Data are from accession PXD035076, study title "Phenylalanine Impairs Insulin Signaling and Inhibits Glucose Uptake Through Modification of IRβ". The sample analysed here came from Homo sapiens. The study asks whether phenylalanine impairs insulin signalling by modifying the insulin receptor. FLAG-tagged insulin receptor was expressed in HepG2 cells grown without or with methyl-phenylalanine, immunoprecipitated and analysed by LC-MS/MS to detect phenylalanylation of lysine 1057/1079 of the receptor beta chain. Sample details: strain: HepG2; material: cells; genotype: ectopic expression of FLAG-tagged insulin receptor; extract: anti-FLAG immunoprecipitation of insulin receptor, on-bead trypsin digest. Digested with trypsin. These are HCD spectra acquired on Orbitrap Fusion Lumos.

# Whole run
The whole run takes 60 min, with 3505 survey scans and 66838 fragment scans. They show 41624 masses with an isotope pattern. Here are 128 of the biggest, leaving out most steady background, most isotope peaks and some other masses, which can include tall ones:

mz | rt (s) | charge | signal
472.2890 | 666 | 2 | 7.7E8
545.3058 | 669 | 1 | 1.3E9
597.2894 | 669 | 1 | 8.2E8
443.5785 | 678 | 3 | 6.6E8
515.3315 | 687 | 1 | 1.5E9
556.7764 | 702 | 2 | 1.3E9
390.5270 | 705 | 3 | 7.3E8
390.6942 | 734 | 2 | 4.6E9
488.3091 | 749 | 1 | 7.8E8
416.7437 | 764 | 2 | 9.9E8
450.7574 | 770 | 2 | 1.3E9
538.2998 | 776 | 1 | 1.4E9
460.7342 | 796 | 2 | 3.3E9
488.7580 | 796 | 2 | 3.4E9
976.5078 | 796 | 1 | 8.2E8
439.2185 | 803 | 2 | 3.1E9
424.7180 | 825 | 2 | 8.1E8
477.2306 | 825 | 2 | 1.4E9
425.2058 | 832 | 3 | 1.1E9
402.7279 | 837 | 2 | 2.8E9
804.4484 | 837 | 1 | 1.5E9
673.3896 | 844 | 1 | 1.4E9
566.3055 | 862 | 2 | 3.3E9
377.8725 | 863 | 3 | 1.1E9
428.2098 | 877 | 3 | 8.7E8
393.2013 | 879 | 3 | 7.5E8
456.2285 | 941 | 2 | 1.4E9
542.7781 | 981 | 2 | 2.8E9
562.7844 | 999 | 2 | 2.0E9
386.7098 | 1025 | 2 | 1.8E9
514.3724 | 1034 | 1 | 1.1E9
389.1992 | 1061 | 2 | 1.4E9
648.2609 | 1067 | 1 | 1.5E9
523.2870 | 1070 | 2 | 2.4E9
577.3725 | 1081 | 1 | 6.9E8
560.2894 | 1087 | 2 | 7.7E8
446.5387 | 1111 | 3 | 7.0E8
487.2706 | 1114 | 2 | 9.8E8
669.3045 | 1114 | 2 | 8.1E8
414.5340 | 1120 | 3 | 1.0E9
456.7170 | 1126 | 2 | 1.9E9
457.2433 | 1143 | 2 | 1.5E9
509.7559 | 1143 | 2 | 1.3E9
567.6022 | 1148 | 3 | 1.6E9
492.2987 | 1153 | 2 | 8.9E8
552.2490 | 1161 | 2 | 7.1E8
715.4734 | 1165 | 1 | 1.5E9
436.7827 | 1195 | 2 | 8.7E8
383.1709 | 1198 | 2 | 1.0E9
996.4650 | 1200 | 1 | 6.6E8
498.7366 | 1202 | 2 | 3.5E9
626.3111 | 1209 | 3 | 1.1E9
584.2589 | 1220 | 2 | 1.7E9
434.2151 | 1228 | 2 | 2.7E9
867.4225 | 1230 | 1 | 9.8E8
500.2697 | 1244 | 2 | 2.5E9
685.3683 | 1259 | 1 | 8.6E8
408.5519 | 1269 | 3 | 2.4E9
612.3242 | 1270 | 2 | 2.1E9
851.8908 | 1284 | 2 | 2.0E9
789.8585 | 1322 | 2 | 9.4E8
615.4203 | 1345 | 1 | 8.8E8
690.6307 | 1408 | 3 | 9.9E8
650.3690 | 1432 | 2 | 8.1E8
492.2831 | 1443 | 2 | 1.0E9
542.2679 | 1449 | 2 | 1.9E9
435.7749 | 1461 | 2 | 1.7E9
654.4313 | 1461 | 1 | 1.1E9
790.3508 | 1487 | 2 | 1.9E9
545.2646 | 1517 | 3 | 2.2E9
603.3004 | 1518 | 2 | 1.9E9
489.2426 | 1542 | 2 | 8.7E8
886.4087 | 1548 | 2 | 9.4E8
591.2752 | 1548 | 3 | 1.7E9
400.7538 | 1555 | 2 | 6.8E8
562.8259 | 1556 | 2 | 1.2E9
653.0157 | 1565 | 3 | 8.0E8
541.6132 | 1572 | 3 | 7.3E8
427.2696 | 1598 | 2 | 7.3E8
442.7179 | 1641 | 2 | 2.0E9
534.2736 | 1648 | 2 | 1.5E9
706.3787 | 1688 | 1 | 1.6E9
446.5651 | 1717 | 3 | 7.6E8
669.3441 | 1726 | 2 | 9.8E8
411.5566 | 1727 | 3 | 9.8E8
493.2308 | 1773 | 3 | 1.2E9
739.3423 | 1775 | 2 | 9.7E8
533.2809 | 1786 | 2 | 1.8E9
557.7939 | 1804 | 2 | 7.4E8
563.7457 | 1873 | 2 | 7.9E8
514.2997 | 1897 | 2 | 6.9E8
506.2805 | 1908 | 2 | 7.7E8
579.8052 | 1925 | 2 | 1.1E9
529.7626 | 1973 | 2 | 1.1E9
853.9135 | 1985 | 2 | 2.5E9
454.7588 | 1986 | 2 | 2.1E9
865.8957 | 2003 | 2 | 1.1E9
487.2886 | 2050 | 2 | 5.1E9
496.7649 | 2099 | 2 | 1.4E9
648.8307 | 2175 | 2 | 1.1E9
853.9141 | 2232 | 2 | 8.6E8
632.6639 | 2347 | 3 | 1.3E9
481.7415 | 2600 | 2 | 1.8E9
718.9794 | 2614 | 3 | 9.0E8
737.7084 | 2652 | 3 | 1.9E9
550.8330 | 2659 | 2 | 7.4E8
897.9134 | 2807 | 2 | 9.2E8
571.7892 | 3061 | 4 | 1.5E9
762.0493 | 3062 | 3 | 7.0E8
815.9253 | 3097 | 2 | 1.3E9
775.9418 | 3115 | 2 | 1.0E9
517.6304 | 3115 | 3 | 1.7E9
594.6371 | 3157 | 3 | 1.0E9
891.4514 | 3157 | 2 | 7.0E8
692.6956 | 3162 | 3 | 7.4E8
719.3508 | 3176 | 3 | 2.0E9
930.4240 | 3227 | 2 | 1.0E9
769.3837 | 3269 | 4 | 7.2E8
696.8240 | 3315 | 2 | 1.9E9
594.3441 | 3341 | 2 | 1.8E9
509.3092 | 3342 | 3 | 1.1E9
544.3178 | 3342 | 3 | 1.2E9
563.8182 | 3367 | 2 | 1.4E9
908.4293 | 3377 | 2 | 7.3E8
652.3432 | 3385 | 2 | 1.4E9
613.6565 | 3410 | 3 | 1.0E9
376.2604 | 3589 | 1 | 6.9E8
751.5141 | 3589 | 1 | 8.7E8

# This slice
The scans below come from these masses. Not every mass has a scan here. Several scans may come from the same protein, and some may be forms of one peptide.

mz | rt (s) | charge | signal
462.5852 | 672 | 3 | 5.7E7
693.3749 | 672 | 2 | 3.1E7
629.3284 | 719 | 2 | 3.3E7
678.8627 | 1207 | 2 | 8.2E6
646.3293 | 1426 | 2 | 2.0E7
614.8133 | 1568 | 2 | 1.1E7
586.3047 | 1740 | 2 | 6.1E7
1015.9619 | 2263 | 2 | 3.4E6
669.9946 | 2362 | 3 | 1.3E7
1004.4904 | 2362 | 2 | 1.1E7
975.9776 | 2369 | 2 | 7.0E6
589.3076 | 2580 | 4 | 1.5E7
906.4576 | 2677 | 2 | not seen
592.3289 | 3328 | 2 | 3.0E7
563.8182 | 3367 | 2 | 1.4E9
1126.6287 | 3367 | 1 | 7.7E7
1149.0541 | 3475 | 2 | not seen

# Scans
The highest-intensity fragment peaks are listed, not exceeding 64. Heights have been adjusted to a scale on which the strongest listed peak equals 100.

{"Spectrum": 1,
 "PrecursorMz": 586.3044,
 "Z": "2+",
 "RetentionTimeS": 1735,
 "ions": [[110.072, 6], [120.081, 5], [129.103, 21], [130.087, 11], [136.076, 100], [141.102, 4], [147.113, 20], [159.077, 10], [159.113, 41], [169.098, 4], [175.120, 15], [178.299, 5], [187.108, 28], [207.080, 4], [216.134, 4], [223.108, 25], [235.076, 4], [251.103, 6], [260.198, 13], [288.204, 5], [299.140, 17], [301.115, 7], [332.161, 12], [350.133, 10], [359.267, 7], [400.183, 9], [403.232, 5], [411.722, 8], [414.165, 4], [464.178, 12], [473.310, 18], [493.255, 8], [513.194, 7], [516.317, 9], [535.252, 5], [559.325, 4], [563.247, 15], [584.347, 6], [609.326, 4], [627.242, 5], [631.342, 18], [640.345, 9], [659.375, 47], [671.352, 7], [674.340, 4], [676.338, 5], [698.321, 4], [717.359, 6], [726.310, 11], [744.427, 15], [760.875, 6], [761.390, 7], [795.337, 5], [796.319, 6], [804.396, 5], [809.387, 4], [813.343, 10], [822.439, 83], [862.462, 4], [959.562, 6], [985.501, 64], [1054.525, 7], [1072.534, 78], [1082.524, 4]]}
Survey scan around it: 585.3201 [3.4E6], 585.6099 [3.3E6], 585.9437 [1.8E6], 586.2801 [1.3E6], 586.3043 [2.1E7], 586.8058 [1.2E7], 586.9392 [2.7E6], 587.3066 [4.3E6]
Candidate: VSYYE[Carbamidomethyl]NVIK (high)
Peak identities:
ion	m/z
y1-18	129.103
y1-17	130.087
immonium Y	136.076
y1	147.113
a2	159.113
b2-18	169.098
b2	187.108
int(SY-28)	223.108
int(SY)	251.103
y2	260.198
int(E[Carbamidomethyl]N)	301.115
b3-18	332.161
int(YE[Carbamidomethyl])	350.133
y3	359.267
int(E[Carbamidomethyl]NV)	400.183
y6(2+)	411.722
int(SYY)	414.165
int(YE[Carbamidomethyl]N)	464.178
y4	473.310
y7(2+)	493.255
int(YE[Carbamidomethyl]NV)	563.247
int(YYE[Carbamidomethyl]N)	627.242
y5	659.375
b6-18	795.337
b6-17	796.319
b6	813.343
y6	822.439
y7	985.501
y8-18	1054.525
y8	1072.534

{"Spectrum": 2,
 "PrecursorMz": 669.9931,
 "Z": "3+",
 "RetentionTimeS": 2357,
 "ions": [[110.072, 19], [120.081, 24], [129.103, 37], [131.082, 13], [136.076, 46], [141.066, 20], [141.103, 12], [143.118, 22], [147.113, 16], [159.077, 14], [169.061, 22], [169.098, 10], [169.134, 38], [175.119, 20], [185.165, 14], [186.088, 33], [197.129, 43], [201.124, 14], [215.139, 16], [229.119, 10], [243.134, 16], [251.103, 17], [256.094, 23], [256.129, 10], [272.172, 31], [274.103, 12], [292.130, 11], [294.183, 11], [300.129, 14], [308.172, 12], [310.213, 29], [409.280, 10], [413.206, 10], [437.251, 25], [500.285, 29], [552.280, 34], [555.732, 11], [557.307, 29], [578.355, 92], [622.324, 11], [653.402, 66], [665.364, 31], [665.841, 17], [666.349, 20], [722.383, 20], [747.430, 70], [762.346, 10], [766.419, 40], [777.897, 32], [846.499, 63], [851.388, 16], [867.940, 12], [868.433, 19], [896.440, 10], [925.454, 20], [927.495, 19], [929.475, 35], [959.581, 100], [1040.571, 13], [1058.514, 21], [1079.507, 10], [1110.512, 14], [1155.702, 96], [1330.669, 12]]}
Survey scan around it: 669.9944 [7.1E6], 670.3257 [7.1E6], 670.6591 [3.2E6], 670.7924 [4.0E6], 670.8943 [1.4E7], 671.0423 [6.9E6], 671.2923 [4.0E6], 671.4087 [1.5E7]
Candidate: GTDYQLSK[Carbamidomethyl]EYTLDVYR (moderate); GTDYQLSKE[Carbamidomethyl]YTLDVYR (very low)
Peak identities for the first candidate:
ion	m/z
a2	131.082
immonium Y	136.076
b2-18	141.066
b2	159.077
y1	175.119
b3-18	256.094
b3	274.103
y3	437.251
y4	552.280
y9(2+)	622.324
y5	665.364
y10(2+)	665.841
y10(2+) M+1	666.349
y11(2+)	722.383
y6	766.419
y12-17(2+)	777.897
y13(2+)	867.940
y14(2+)	925.454
y7	929.475
y8	1058.514
b9	1079.507
y10	1330.669

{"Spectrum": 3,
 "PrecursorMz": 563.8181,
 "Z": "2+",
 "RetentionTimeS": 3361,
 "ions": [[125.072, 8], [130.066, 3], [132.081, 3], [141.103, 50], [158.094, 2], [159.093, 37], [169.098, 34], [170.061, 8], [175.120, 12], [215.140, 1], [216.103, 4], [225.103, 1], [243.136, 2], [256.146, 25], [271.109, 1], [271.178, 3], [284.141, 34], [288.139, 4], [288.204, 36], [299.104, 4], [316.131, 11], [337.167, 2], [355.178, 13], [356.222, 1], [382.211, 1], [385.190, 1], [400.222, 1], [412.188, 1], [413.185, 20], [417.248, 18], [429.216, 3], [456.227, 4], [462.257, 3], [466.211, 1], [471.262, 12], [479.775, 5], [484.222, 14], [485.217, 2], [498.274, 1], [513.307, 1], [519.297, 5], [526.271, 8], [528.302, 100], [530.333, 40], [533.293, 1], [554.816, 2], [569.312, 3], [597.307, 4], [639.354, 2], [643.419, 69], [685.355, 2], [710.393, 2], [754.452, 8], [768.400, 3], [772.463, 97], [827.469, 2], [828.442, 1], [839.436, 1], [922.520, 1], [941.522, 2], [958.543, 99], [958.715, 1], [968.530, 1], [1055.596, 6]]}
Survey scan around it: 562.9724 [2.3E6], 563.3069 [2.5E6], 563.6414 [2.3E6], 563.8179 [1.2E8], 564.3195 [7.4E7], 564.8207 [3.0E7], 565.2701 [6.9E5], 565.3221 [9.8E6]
Candidate: APWELLELR (very high)
Peak identities:
ion	m/z
a2	141.103
y1-17	158.094
immonium W	159.093
b2	169.098
y1	175.120
int(EL-28)	215.140
int(EL)	243.136
int(PW-28)	256.146
y2-17	271.178
int(PW)	284.141
y2	288.204
int(WE)	316.131
b3-18	337.167
b3	355.178
int(ELL)	356.222
y3-17	400.222
int(PWE)	413.185
y3	417.248
int(WEL)	429.216
a4	456.227
b4-18	466.211
y7-17(2+)	471.262
y7(2+)	479.775
b4	484.222
y4-17	513.307
y8-18(2+)	519.297
int(PWEL)	526.271
y8(2+)	528.302
y4	530.333
precursor-18(2+)	554.816
a5	569.312
b5	597.307
int(PWELL)	639.354
y5	643.419
b6	710.393
y6-18	754.452
int(PWELLE)	768.400
y6	772.463
b7	839.436
y7-17	941.522
y7	958.543
y8	1055.596

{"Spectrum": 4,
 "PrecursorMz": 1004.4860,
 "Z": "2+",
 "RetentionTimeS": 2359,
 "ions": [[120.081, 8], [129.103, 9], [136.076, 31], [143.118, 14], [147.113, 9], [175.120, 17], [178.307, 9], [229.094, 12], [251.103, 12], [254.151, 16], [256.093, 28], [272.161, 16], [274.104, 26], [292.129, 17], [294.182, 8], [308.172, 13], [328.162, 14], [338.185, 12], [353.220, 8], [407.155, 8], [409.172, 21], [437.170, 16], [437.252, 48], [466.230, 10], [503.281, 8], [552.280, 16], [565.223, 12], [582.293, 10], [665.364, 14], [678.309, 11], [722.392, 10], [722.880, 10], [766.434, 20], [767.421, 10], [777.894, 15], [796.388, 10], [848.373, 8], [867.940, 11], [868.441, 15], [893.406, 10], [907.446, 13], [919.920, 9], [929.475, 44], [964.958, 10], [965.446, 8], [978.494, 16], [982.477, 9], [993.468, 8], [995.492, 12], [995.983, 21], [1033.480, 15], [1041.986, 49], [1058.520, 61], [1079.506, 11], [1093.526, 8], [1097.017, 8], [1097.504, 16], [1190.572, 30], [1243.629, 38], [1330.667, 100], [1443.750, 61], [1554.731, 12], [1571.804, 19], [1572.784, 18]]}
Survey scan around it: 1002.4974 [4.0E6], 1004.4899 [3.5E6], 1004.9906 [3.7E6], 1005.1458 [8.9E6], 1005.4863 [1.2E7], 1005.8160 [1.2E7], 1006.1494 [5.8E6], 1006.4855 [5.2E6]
Candidate: GTDYQLSK[Carbamidomethyl]EYTLDVYR (high)
Peak identities:
ion	m/z
immonium Y	136.076
y1	175.120
b3-18	256.093
b3	274.104
int(YQ)	292.129
y2	338.185
int(DYQ)	407.155
a4	409.172
b4	437.170
y3	437.252
y4	552.280
b5	565.223
y5	665.364
b6	678.309
y12-17(2+)	777.894
y13(2+)	867.940
y13(2+) M+1	868.441
y7	929.475
precursor-18(2+)	995.492
precursor-17(2+)	995.983
y8	1058.520
b9	1079.506
y9	1243.629
y10	1330.667
y11	1443.750
y12	1571.804

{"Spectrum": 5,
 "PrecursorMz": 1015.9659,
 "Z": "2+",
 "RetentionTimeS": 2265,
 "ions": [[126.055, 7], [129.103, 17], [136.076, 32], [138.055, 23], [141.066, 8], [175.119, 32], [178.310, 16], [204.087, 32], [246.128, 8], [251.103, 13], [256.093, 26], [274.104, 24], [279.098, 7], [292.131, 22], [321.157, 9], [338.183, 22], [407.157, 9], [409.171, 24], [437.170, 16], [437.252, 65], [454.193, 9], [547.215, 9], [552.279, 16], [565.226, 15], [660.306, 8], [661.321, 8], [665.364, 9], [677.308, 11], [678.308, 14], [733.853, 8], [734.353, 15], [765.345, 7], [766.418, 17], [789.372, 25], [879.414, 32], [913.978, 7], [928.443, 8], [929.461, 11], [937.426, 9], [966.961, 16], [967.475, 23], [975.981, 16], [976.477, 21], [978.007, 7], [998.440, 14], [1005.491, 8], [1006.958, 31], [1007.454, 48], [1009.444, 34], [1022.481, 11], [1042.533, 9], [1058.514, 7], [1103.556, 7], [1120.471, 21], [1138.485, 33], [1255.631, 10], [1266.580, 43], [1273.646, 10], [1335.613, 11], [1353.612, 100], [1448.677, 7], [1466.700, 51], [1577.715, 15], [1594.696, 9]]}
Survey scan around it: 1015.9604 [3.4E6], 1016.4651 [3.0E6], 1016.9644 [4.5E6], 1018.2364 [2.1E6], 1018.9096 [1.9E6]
Compared with scan 4, this peptide measures about 22.96 Da heavier. Shared peaks include scan 4's b4, b5, b6, y1, y2, y3, y4 and y5. Shifted by that mass, divided by the ion's charge: that scan's y9 to 1266.580, y10 to 1353.612, y11 to 1466.700, y13(2+) to 879.414.
Candidate: GTDYQLSKEY[Phospho]TLDVYR (very high)
Peak identities:
ion	m/z
immonium Y	136.076
b2-18	141.066
y1	175.119
int(DY-28)	251.103
b3-18	256.093
b3	274.104
int(DY)	279.098
int(YQ)	292.131
y2-17	321.157
y2	338.183
int(DYQ)	407.157
a4	409.171
b4	437.170
y3	437.252
b5-18	547.215
y4	552.279
b5	565.226
b6-18	660.306
y5	665.364
y10(2+)	677.308
b6	678.308
y11(2+)	733.853
y11(2+) M+1	734.353
b7	765.345
y6	766.418
y12-17(2+)	789.372
y13(2+)	879.414
precursor-18(2+)	1006.958
precursor-17(2+)	1007.454
y7	1009.444
b9	1022.481
y8-18	1120.471
y8	1138.485
y9	1266.580
y10-18	1335.613
y10	1353.612
y11-18	1448.677
y11	1466.700
y12-17	1577.715

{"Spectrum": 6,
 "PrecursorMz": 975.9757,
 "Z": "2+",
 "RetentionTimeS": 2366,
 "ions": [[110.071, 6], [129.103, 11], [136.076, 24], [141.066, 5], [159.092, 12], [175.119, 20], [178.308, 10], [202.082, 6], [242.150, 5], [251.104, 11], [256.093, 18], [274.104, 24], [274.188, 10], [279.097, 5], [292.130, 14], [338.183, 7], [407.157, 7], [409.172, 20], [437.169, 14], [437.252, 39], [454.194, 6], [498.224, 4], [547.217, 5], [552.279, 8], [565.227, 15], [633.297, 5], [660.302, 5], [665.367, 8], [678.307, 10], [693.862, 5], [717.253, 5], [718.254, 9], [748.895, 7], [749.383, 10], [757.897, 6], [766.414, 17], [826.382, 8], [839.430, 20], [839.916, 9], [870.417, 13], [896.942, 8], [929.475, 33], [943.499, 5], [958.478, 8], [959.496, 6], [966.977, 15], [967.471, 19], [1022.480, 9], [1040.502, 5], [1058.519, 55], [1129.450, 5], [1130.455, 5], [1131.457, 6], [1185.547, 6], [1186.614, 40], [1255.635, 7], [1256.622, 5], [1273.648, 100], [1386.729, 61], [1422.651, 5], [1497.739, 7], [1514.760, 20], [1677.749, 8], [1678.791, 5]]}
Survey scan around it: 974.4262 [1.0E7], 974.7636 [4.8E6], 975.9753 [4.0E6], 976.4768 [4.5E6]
Against scan 4, the neutral mass is about 57.02 Da lighter. Recurring here: scan 4's b6, y1, y2, y3, y4, y5, y7 and y8. Moved by the same mass, divided by the ion's charge: that scan's b9 to 1022.480, y9 to 1186.614, y10 to 1273.648, y11 to 1386.729, y13(2+) to 839.430.
Candidate: GTDYQLSKEYTLDVYR (very high)
Peak identities:
ion	m/z
immonium Y	136.076
b2-18	141.066
y1	175.119
int(QL)	242.150
int(DY-28)	251.104
b3-18	256.093
b3	274.104
int(DY)	279.097
int(YQ)	292.130
y2	338.183
int(DYQ)	407.157
a4	409.172
b4	437.169
y3	437.252
b5-18	547.217
y4	552.279
b5	565.227
b6-18	660.302
y5	665.367
b6	678.307
y11(2+)	693.862
y12-18(2+)	748.895
y6-17	749.383
y12(2+)	757.897
y6	766.414
y13(2+)	839.430
y14(2+)	896.942
y7	929.475
precursor-18(2+)	966.977
precursor-17(2+)	967.471
b9	1022.480
y8-18	1040.502
y8	1058.519
b10	1185.547
y9	1186.614
y10-18	1255.635
y10-17	1256.622
y10	1273.648
y11	1386.729

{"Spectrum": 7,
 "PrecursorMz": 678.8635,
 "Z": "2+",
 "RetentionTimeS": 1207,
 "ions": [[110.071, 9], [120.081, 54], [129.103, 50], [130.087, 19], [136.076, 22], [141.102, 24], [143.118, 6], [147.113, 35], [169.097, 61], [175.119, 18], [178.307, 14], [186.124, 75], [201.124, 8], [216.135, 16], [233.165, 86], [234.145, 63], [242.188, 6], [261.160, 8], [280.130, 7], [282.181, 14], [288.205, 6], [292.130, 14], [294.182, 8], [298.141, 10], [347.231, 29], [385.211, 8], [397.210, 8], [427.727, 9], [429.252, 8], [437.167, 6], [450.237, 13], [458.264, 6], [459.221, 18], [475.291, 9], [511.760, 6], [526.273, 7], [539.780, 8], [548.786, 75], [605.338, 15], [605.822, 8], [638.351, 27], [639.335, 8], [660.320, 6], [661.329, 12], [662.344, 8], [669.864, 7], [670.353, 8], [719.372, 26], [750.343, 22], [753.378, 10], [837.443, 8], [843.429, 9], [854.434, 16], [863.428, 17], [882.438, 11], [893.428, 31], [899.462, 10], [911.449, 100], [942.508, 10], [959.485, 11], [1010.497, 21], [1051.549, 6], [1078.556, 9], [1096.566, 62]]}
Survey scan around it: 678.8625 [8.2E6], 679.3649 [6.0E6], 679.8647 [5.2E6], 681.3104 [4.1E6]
Candidate: FIK[Carbamidomethyl]GTDYQLSK (high)
Peak identities:
ion	m/z
immonium F	120.081
y1-18	129.103
y1-17	130.087
immonium Y	136.076
y1	147.113
int(LS)	201.124
y2-18	216.135
a2	233.165
y2	234.145
b2	261.160
int(YQ)	292.130
y3	347.231
b3-17	429.252
int(GTDY)	437.167
y4-17	458.264
int(K[Carbamidomethyl]GTD)	459.221
y4	475.291
y9-18(2+)	539.780
y9(2+)	548.786
y5	638.351
precursor-18(2+)	669.864
precursor-17(2+)	670.353
b6	719.372
y6	753.378
y7	854.434
b7	882.438
y8-18	893.428
y8	911.449
b8	1010.497
y9-18	1078.556
y9	1096.566

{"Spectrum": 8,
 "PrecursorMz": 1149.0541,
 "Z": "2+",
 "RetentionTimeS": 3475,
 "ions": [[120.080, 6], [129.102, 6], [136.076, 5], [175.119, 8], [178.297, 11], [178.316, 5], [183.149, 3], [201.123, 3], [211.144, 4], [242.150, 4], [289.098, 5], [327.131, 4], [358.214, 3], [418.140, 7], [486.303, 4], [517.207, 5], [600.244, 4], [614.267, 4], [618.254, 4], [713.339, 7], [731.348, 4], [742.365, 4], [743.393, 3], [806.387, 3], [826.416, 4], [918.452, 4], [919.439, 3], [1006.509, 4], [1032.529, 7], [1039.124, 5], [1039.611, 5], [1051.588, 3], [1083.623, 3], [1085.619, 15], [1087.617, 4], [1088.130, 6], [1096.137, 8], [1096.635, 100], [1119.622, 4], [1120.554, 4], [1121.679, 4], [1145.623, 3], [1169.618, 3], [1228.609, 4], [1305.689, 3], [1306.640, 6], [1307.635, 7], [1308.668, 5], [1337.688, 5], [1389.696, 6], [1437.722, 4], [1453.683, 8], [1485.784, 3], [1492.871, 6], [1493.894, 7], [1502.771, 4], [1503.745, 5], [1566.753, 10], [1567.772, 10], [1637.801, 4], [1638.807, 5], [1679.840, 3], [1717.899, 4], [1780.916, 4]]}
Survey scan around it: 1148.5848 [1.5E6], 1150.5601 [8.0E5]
Candidate: AGC[Carbamidomethyl]EVTILFADLHAYLDNM[Oxidation]K (high)
Peak identities:
ion	m/z
immonium F	120.080
y1-18	129.102
immonium Y	136.076
b3	289.098
b4	418.140
b5	517.207
b6-18	600.244
b6	618.254
b7-18	713.339
b7	731.348
b8-18	826.416
y9	1120.554
y12	1453.683
y13-64	1502.771
y13	1566.753
y14	1679.840
y15	1780.916

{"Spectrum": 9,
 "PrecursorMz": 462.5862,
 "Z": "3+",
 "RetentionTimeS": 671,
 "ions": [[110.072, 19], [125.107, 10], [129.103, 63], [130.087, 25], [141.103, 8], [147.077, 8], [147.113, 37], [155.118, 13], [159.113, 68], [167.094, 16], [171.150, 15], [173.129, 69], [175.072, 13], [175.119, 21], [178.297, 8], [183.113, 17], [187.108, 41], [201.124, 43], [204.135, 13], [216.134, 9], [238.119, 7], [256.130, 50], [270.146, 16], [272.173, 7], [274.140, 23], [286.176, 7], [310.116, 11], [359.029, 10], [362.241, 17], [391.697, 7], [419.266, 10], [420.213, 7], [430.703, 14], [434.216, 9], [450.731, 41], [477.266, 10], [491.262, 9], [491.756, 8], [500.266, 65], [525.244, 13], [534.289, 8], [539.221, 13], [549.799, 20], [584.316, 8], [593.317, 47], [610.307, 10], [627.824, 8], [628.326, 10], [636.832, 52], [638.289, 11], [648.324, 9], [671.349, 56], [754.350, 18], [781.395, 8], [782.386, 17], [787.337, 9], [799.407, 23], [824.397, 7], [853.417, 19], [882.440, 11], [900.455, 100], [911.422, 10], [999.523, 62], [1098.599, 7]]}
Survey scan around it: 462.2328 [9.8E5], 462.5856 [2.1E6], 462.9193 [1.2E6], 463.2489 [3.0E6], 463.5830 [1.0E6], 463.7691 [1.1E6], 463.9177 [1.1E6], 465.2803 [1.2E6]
Candidate: LSSVVTQHD[Carbamidomethyl]SKK (low); LSSVVTQH[Carbamidomethyl]DSKK (very low)
Peak identities for the first candidate:
ion	m/z
immonium H	110.072
y1-18	129.103
y1-17	130.087
int(SS-28)	147.077
y1	147.113
int(SV-28)	159.113
a2	173.129
int(SS)	175.072
b2-18	183.113
int(SV)	187.108
b2	201.124
int(SK)	216.134
int(SSV-18)	256.130
b3-18	270.146
int(SSV)	274.140
int(SVV)	286.176
int(HD[Carbamidomethyl])	310.116
y3	362.241
y6-17(2+)	391.697
y7(2+)	450.731
y8-18(2+)	491.262
y8-17(2+)	491.756
y8(2+)	500.266
int(HD[Carbamidomethyl]SK)	525.244
y4	534.289
int(TQHD[Carbamidomethyl])	539.221
y9(2+)	549.799
y10-18(2+)	584.316
y10(2+)	593.317
y11-18(2+)	627.824
y11-18(2+) M+1	628.326
y11(2+)	636.832
y5	671.349
y6-18	781.395
y6-17	782.386
y6	799.407
y7-18	882.440
y7	900.455
y8	999.523
y9	1098.599

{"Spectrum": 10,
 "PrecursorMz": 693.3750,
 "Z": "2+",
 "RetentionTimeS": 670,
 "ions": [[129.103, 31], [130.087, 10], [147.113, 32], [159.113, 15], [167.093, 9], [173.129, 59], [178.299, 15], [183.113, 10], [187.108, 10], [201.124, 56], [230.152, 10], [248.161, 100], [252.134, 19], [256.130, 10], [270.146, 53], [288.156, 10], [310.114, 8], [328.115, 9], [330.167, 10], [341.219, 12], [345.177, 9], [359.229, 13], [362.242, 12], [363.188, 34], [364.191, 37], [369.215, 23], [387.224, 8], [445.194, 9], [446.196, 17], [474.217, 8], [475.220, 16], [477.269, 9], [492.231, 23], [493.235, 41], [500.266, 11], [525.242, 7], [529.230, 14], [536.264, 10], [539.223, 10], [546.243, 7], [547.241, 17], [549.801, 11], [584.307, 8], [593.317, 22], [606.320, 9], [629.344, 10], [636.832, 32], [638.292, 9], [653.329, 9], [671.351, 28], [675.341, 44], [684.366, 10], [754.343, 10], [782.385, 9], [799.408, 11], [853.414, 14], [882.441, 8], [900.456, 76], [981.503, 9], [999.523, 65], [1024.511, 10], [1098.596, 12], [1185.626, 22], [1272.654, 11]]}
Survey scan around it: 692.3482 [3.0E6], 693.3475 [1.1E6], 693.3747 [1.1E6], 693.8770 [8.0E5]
Candidate: LSSVVTQH[Carbamidomethyl]DSKK (moderate)
Peak identities:
ion	m/z
y1-18	129.103
y1-17	130.087
y1	147.113
int(SV-28)	159.113
a2	173.129
b2-18	183.113
int(SV)	187.108
b2	201.124
b3-18	270.146
b3	288.156
int(H[Carbamidomethyl]D)	310.114
a4	359.229
y3	362.242
b4-18	369.215
b4	387.224
y4	477.269
y8(2+)	500.266
int(H[Carbamidomethyl]DSK)	525.242
int(TQH[Carbamidomethyl]D)	539.223
y9(2+)	549.801
y10-18(2+)	584.307
y10(2+)	593.317
y11(2+)	636.832
y5	671.351
precursor-18(2+)	684.366
y6-17	782.385
y6	799.408
y7-18	882.441
y7	900.456
y8	999.523
b9	1024.511
y9	1098.596
y10	1185.626
y11	1272.654

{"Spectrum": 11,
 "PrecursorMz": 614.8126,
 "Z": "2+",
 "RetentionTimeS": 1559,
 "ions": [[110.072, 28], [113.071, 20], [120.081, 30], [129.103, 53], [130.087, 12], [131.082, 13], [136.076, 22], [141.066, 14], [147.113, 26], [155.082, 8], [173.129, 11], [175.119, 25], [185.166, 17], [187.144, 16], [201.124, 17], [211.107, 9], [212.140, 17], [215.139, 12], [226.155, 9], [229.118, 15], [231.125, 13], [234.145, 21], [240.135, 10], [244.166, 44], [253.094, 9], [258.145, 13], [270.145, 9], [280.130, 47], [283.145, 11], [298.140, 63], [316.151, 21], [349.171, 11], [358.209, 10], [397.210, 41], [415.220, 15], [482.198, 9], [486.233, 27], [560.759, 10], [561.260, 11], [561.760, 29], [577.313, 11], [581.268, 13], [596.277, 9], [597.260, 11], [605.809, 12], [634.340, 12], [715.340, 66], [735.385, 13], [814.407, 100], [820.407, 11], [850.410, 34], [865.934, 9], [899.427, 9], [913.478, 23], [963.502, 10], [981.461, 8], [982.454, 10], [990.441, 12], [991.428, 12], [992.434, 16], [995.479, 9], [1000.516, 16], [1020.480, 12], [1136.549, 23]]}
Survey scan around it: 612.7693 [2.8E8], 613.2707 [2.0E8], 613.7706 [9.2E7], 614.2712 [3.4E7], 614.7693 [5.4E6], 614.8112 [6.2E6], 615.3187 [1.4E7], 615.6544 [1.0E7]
Candidate: [Formyl]-LSSVVTQHDSK (high)
Peak identities:
ion	m/z
immonium H	110.072
y1-18	129.103
y1-17	130.087
y1	147.113
a2	201.124
b2-18	211.107
b2	229.118
y2	234.145
int(HD)	253.094
b3-18	298.140
b3	316.151
y3	349.171
b4-18	397.210
b4	415.220
int(TQHD)	482.198
y4	486.233
y5-18	596.277
y5-17	597.260
precursor-18(2+)	605.809
y6	715.340
y7	814.407
y8	913.478
b9	995.479
y9	1000.516

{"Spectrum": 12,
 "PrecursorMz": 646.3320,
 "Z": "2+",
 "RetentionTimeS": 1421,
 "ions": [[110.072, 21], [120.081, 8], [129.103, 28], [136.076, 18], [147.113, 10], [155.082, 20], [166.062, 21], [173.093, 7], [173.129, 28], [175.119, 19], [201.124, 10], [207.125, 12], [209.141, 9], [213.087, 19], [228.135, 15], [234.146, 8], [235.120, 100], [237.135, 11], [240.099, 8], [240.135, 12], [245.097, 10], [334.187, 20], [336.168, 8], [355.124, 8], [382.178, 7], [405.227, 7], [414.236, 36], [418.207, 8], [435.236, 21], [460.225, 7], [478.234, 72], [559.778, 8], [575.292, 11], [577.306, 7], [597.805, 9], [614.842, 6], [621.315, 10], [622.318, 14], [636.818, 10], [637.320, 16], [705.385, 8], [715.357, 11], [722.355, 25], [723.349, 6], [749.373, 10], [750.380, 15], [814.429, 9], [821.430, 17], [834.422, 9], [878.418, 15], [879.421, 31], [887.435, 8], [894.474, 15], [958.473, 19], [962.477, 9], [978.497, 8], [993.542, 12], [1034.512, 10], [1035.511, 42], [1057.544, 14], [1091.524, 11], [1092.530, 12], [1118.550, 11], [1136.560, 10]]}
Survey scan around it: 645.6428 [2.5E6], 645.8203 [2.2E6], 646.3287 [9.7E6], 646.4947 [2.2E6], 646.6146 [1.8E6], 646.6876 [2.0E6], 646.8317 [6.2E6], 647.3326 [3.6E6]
Candidate: PHVAYFVPM[Oxidation]SK (very high)
Peak identities:
ion	m/z
immonium H	110.072
immonium F	120.081
y1-18	129.103
immonium Y	136.076
y1	147.113
a2	207.125
y2	234.146
b2	235.120
b3	334.187
int(AYF)	382.178
b4	405.227
y4-64	414.236
y4-18	460.225
y4	478.234
y5	577.306
y10(2+)	597.805
precursor-18(2+)	637.320
b6	715.357
b7	814.429
y7	887.435
y8-64	894.474
y8	958.473
y9-64	993.542
y9	1057.544

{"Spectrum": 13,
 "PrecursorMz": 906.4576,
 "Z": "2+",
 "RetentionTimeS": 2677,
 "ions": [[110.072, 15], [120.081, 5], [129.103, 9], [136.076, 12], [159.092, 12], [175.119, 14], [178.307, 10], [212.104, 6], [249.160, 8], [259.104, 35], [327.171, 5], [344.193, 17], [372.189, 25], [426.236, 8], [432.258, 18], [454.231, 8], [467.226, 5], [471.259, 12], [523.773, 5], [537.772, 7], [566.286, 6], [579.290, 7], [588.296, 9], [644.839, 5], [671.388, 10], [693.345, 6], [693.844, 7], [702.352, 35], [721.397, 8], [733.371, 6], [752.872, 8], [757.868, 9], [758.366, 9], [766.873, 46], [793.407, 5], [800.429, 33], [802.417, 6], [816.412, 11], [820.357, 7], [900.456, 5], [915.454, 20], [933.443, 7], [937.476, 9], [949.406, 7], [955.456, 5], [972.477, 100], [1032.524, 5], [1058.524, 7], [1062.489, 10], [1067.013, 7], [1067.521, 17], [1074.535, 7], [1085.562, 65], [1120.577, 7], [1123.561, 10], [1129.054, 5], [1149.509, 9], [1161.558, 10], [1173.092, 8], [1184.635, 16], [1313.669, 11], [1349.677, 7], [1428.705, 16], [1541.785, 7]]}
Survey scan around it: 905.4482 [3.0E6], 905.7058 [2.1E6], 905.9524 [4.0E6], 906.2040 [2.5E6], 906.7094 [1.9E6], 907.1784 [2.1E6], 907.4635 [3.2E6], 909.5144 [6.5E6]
Candidate: IYWGTATTGKPHVAYF (low)
Peak identities:
ion	m/z
immonium H	110.072
immonium F	120.081
immonium Y	136.076
immonium W	159.092
a2	249.160
y6	733.371
b9-18	933.443
y10	1120.577
b12	1313.669
y13	1349.677

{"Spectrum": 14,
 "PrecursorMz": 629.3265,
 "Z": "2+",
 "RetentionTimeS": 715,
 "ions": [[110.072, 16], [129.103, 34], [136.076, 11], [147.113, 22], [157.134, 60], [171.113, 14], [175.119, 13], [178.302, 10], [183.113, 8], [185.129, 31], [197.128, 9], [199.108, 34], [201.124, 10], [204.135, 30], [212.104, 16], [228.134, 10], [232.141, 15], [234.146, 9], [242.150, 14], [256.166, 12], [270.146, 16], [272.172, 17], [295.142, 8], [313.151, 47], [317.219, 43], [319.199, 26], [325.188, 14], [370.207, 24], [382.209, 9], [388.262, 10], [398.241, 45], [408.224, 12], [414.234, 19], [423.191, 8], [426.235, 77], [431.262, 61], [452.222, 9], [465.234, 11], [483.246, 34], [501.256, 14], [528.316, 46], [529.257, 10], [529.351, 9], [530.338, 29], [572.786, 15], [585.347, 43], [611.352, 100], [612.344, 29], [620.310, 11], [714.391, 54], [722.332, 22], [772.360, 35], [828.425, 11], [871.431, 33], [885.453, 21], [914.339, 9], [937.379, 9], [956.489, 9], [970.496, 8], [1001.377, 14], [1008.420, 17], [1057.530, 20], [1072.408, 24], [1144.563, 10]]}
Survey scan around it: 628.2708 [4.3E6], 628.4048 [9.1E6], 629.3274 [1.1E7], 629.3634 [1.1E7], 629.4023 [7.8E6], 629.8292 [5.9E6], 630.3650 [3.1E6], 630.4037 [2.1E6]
Candidate: LSSVVTQHD[Carbamidomethyl]SK (very low); LSSVVTQH[Carbamidomethyl]DSK (very low)
Peak identities for the first candidate:
ion	m/z
immonium H	110.072
y1-18	129.103
y1	147.113
b2-18	183.113
b2	201.124
y2	234.146
b3-18	270.146
y10(2+)	572.786
y6	772.360
y7	871.431
y8	970.496
y9	1057.530
y10	1144.563

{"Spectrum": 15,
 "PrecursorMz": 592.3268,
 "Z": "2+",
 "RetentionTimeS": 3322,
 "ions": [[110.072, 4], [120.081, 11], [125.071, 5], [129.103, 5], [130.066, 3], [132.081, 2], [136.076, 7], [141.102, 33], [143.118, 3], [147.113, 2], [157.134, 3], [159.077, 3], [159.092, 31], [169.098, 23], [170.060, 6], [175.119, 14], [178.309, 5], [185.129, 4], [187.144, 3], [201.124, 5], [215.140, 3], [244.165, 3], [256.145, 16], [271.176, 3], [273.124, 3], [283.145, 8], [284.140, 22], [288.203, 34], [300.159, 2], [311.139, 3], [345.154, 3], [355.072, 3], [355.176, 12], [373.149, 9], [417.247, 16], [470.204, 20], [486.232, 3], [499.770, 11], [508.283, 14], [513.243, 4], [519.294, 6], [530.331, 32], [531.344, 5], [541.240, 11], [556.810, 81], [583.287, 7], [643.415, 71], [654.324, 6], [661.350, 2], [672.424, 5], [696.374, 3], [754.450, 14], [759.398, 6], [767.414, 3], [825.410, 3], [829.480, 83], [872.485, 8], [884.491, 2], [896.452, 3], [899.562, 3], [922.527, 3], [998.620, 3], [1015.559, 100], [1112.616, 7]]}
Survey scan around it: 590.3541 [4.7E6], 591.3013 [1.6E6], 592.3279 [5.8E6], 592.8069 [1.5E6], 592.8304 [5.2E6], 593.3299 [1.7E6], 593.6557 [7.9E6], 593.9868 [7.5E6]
Compared with scan 3, this peptide measures about 57.02 Da heavier. Shared peaks include scan 3's b2, b3, y1, y2, y3, y4 and y5. Shifted by that mass: that scan's b4 to 541.240, b5 to 654.324, b6 to 767.414, b7 to 896.452, y6 to 829.480.
Candidate: APWE[Carbamidomethyl]LLELR (high)
Peak identities:
ion	m/z
a2	141.102
immonium W	159.092
b2	169.098
y1	175.119
int(PW-28)	256.145
y2-17	271.176
int(PW)	284.140
y2	288.203
int(WE[Carbamidomethyl]-28)	345.154
b3	355.176
int(WE[Carbamidomethyl])	373.149
y3	417.247
int(PWE[Carbamidomethyl])	470.204
y7-17(2+)	499.770
y7(2+)	508.283
a4	513.243
y4	530.331
b4	541.240
y8(2+)	556.810
int(PWE[Carbamidomethyl]L)	583.287
y5	643.415
b5	654.324
int(PWE[Carbamidomethyl]LL)	696.374
b6	767.414
int(PWE[Carbamidomethyl]LLE)	825.410
y6	829.480
b7	896.452
y7	1015.559
y8	1112.616

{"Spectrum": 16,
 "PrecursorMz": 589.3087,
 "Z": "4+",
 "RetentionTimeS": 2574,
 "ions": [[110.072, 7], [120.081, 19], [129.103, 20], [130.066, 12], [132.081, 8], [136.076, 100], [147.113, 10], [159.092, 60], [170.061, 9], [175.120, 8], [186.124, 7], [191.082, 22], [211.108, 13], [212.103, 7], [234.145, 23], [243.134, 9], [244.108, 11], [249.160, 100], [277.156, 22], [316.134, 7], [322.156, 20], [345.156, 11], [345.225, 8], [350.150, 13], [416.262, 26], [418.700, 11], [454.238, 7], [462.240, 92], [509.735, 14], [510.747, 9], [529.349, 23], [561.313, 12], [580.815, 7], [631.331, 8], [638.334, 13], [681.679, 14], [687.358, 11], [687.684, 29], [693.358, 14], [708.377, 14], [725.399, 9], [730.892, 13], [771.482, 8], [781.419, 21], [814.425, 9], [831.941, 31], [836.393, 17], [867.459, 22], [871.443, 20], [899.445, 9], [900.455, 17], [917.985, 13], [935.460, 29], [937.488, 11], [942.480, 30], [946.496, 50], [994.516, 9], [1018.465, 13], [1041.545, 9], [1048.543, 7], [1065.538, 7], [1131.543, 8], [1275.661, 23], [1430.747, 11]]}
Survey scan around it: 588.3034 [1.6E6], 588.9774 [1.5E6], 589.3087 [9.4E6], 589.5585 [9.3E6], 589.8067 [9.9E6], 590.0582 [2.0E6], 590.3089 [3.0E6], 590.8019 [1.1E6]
Candidate: IYWGTATTGKPHVAYFVPMSK (very high)
Peak identities:
ion	m/z
immonium H	110.072
immonium F	120.081
y1-18	129.103
immonium Y	136.076
y1	147.113
immonium W	159.092
int(GK)	186.124
y2	234.145
int(WG)	244.108
a2	249.160
b2	277.156
int(PMS)	316.134
int(YW-28)	322.156
int(WGT)	345.156
int(YW)	350.150
y4	462.240
y5	561.313
y18(3+)	631.331
y11(2+)	638.334
y19(3+)	693.358
y6	708.377
y13(2+)	730.892
y14(2+)	781.419
y15(2+)	831.941
y16(2+)	867.459
y7	871.443
y17(2+)	917.985
y18-18(2+)	937.488
y8	942.480
y18(2+)	946.496
y9	1041.545
y11	1275.661

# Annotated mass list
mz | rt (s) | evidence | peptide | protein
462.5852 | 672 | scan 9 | LSSVVTQHD[Carbamidomethyl]SKK (only a guess) | YARS1, if the peptide is right
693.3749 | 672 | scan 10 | LSSVVTQH[Carbamidomethyl]DSKK (uncertain) | YARS1, if the peptide is right
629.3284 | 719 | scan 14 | LSSVVTQHD[Carbamidomethyl]SK (only a guess) | YARS1, if the peptide is right
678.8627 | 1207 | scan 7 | FIK[Carbamidomethyl]GTDYQLSK | YARS1
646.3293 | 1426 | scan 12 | PHVAYFVPM[Oxidation]SK | YARS1
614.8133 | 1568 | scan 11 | [Formyl]-LSSVVTQHDSK | YARS1
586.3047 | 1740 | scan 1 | VSYYE[Carbamidomethyl]NVIK | YARS1
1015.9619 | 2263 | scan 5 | GTDYQLSKEY[Phospho]TLDVYR | YARS1
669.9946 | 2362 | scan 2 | GTDYQLSK[Carbamidomethyl]EYTLDVYR (site uncertain) | YARS1
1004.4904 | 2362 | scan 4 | GTDYQLSK[Carbamidomethyl]EYTLDVYR | YARS1
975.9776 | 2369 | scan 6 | GTDYQLSKEYTLDVYR | YARS1
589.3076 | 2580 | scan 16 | IYWGTATTGKPHVAYFVPMSK | YARS1
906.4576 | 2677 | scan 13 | IYWGTATTGKPHVAYF (uncertain) | YARS1, if the peptide is right
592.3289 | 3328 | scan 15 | APWE[Carbamidomethyl]LLELR | YARS1
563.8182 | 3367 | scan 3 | APWELLELR | YARS1
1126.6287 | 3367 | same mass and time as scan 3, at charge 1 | APWELLELR | YARS1
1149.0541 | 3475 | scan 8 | AGC[Carbamidomethyl]EVTILFADLHAYLDNM[Oxidation]K | YARS1

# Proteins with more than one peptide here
- Scans 1, 2, 3, 4, 5, 6, 7, 8, 11, 12, 15 and 16: 8 peptides of Tyrosine--tRNA ligase, cytoplasmic (YARS1, P54577). These scans cover residues 38-58, 65-102 and 117-146 of its 528 residues. Scans 9, 10, 13 and 14 may belong here too.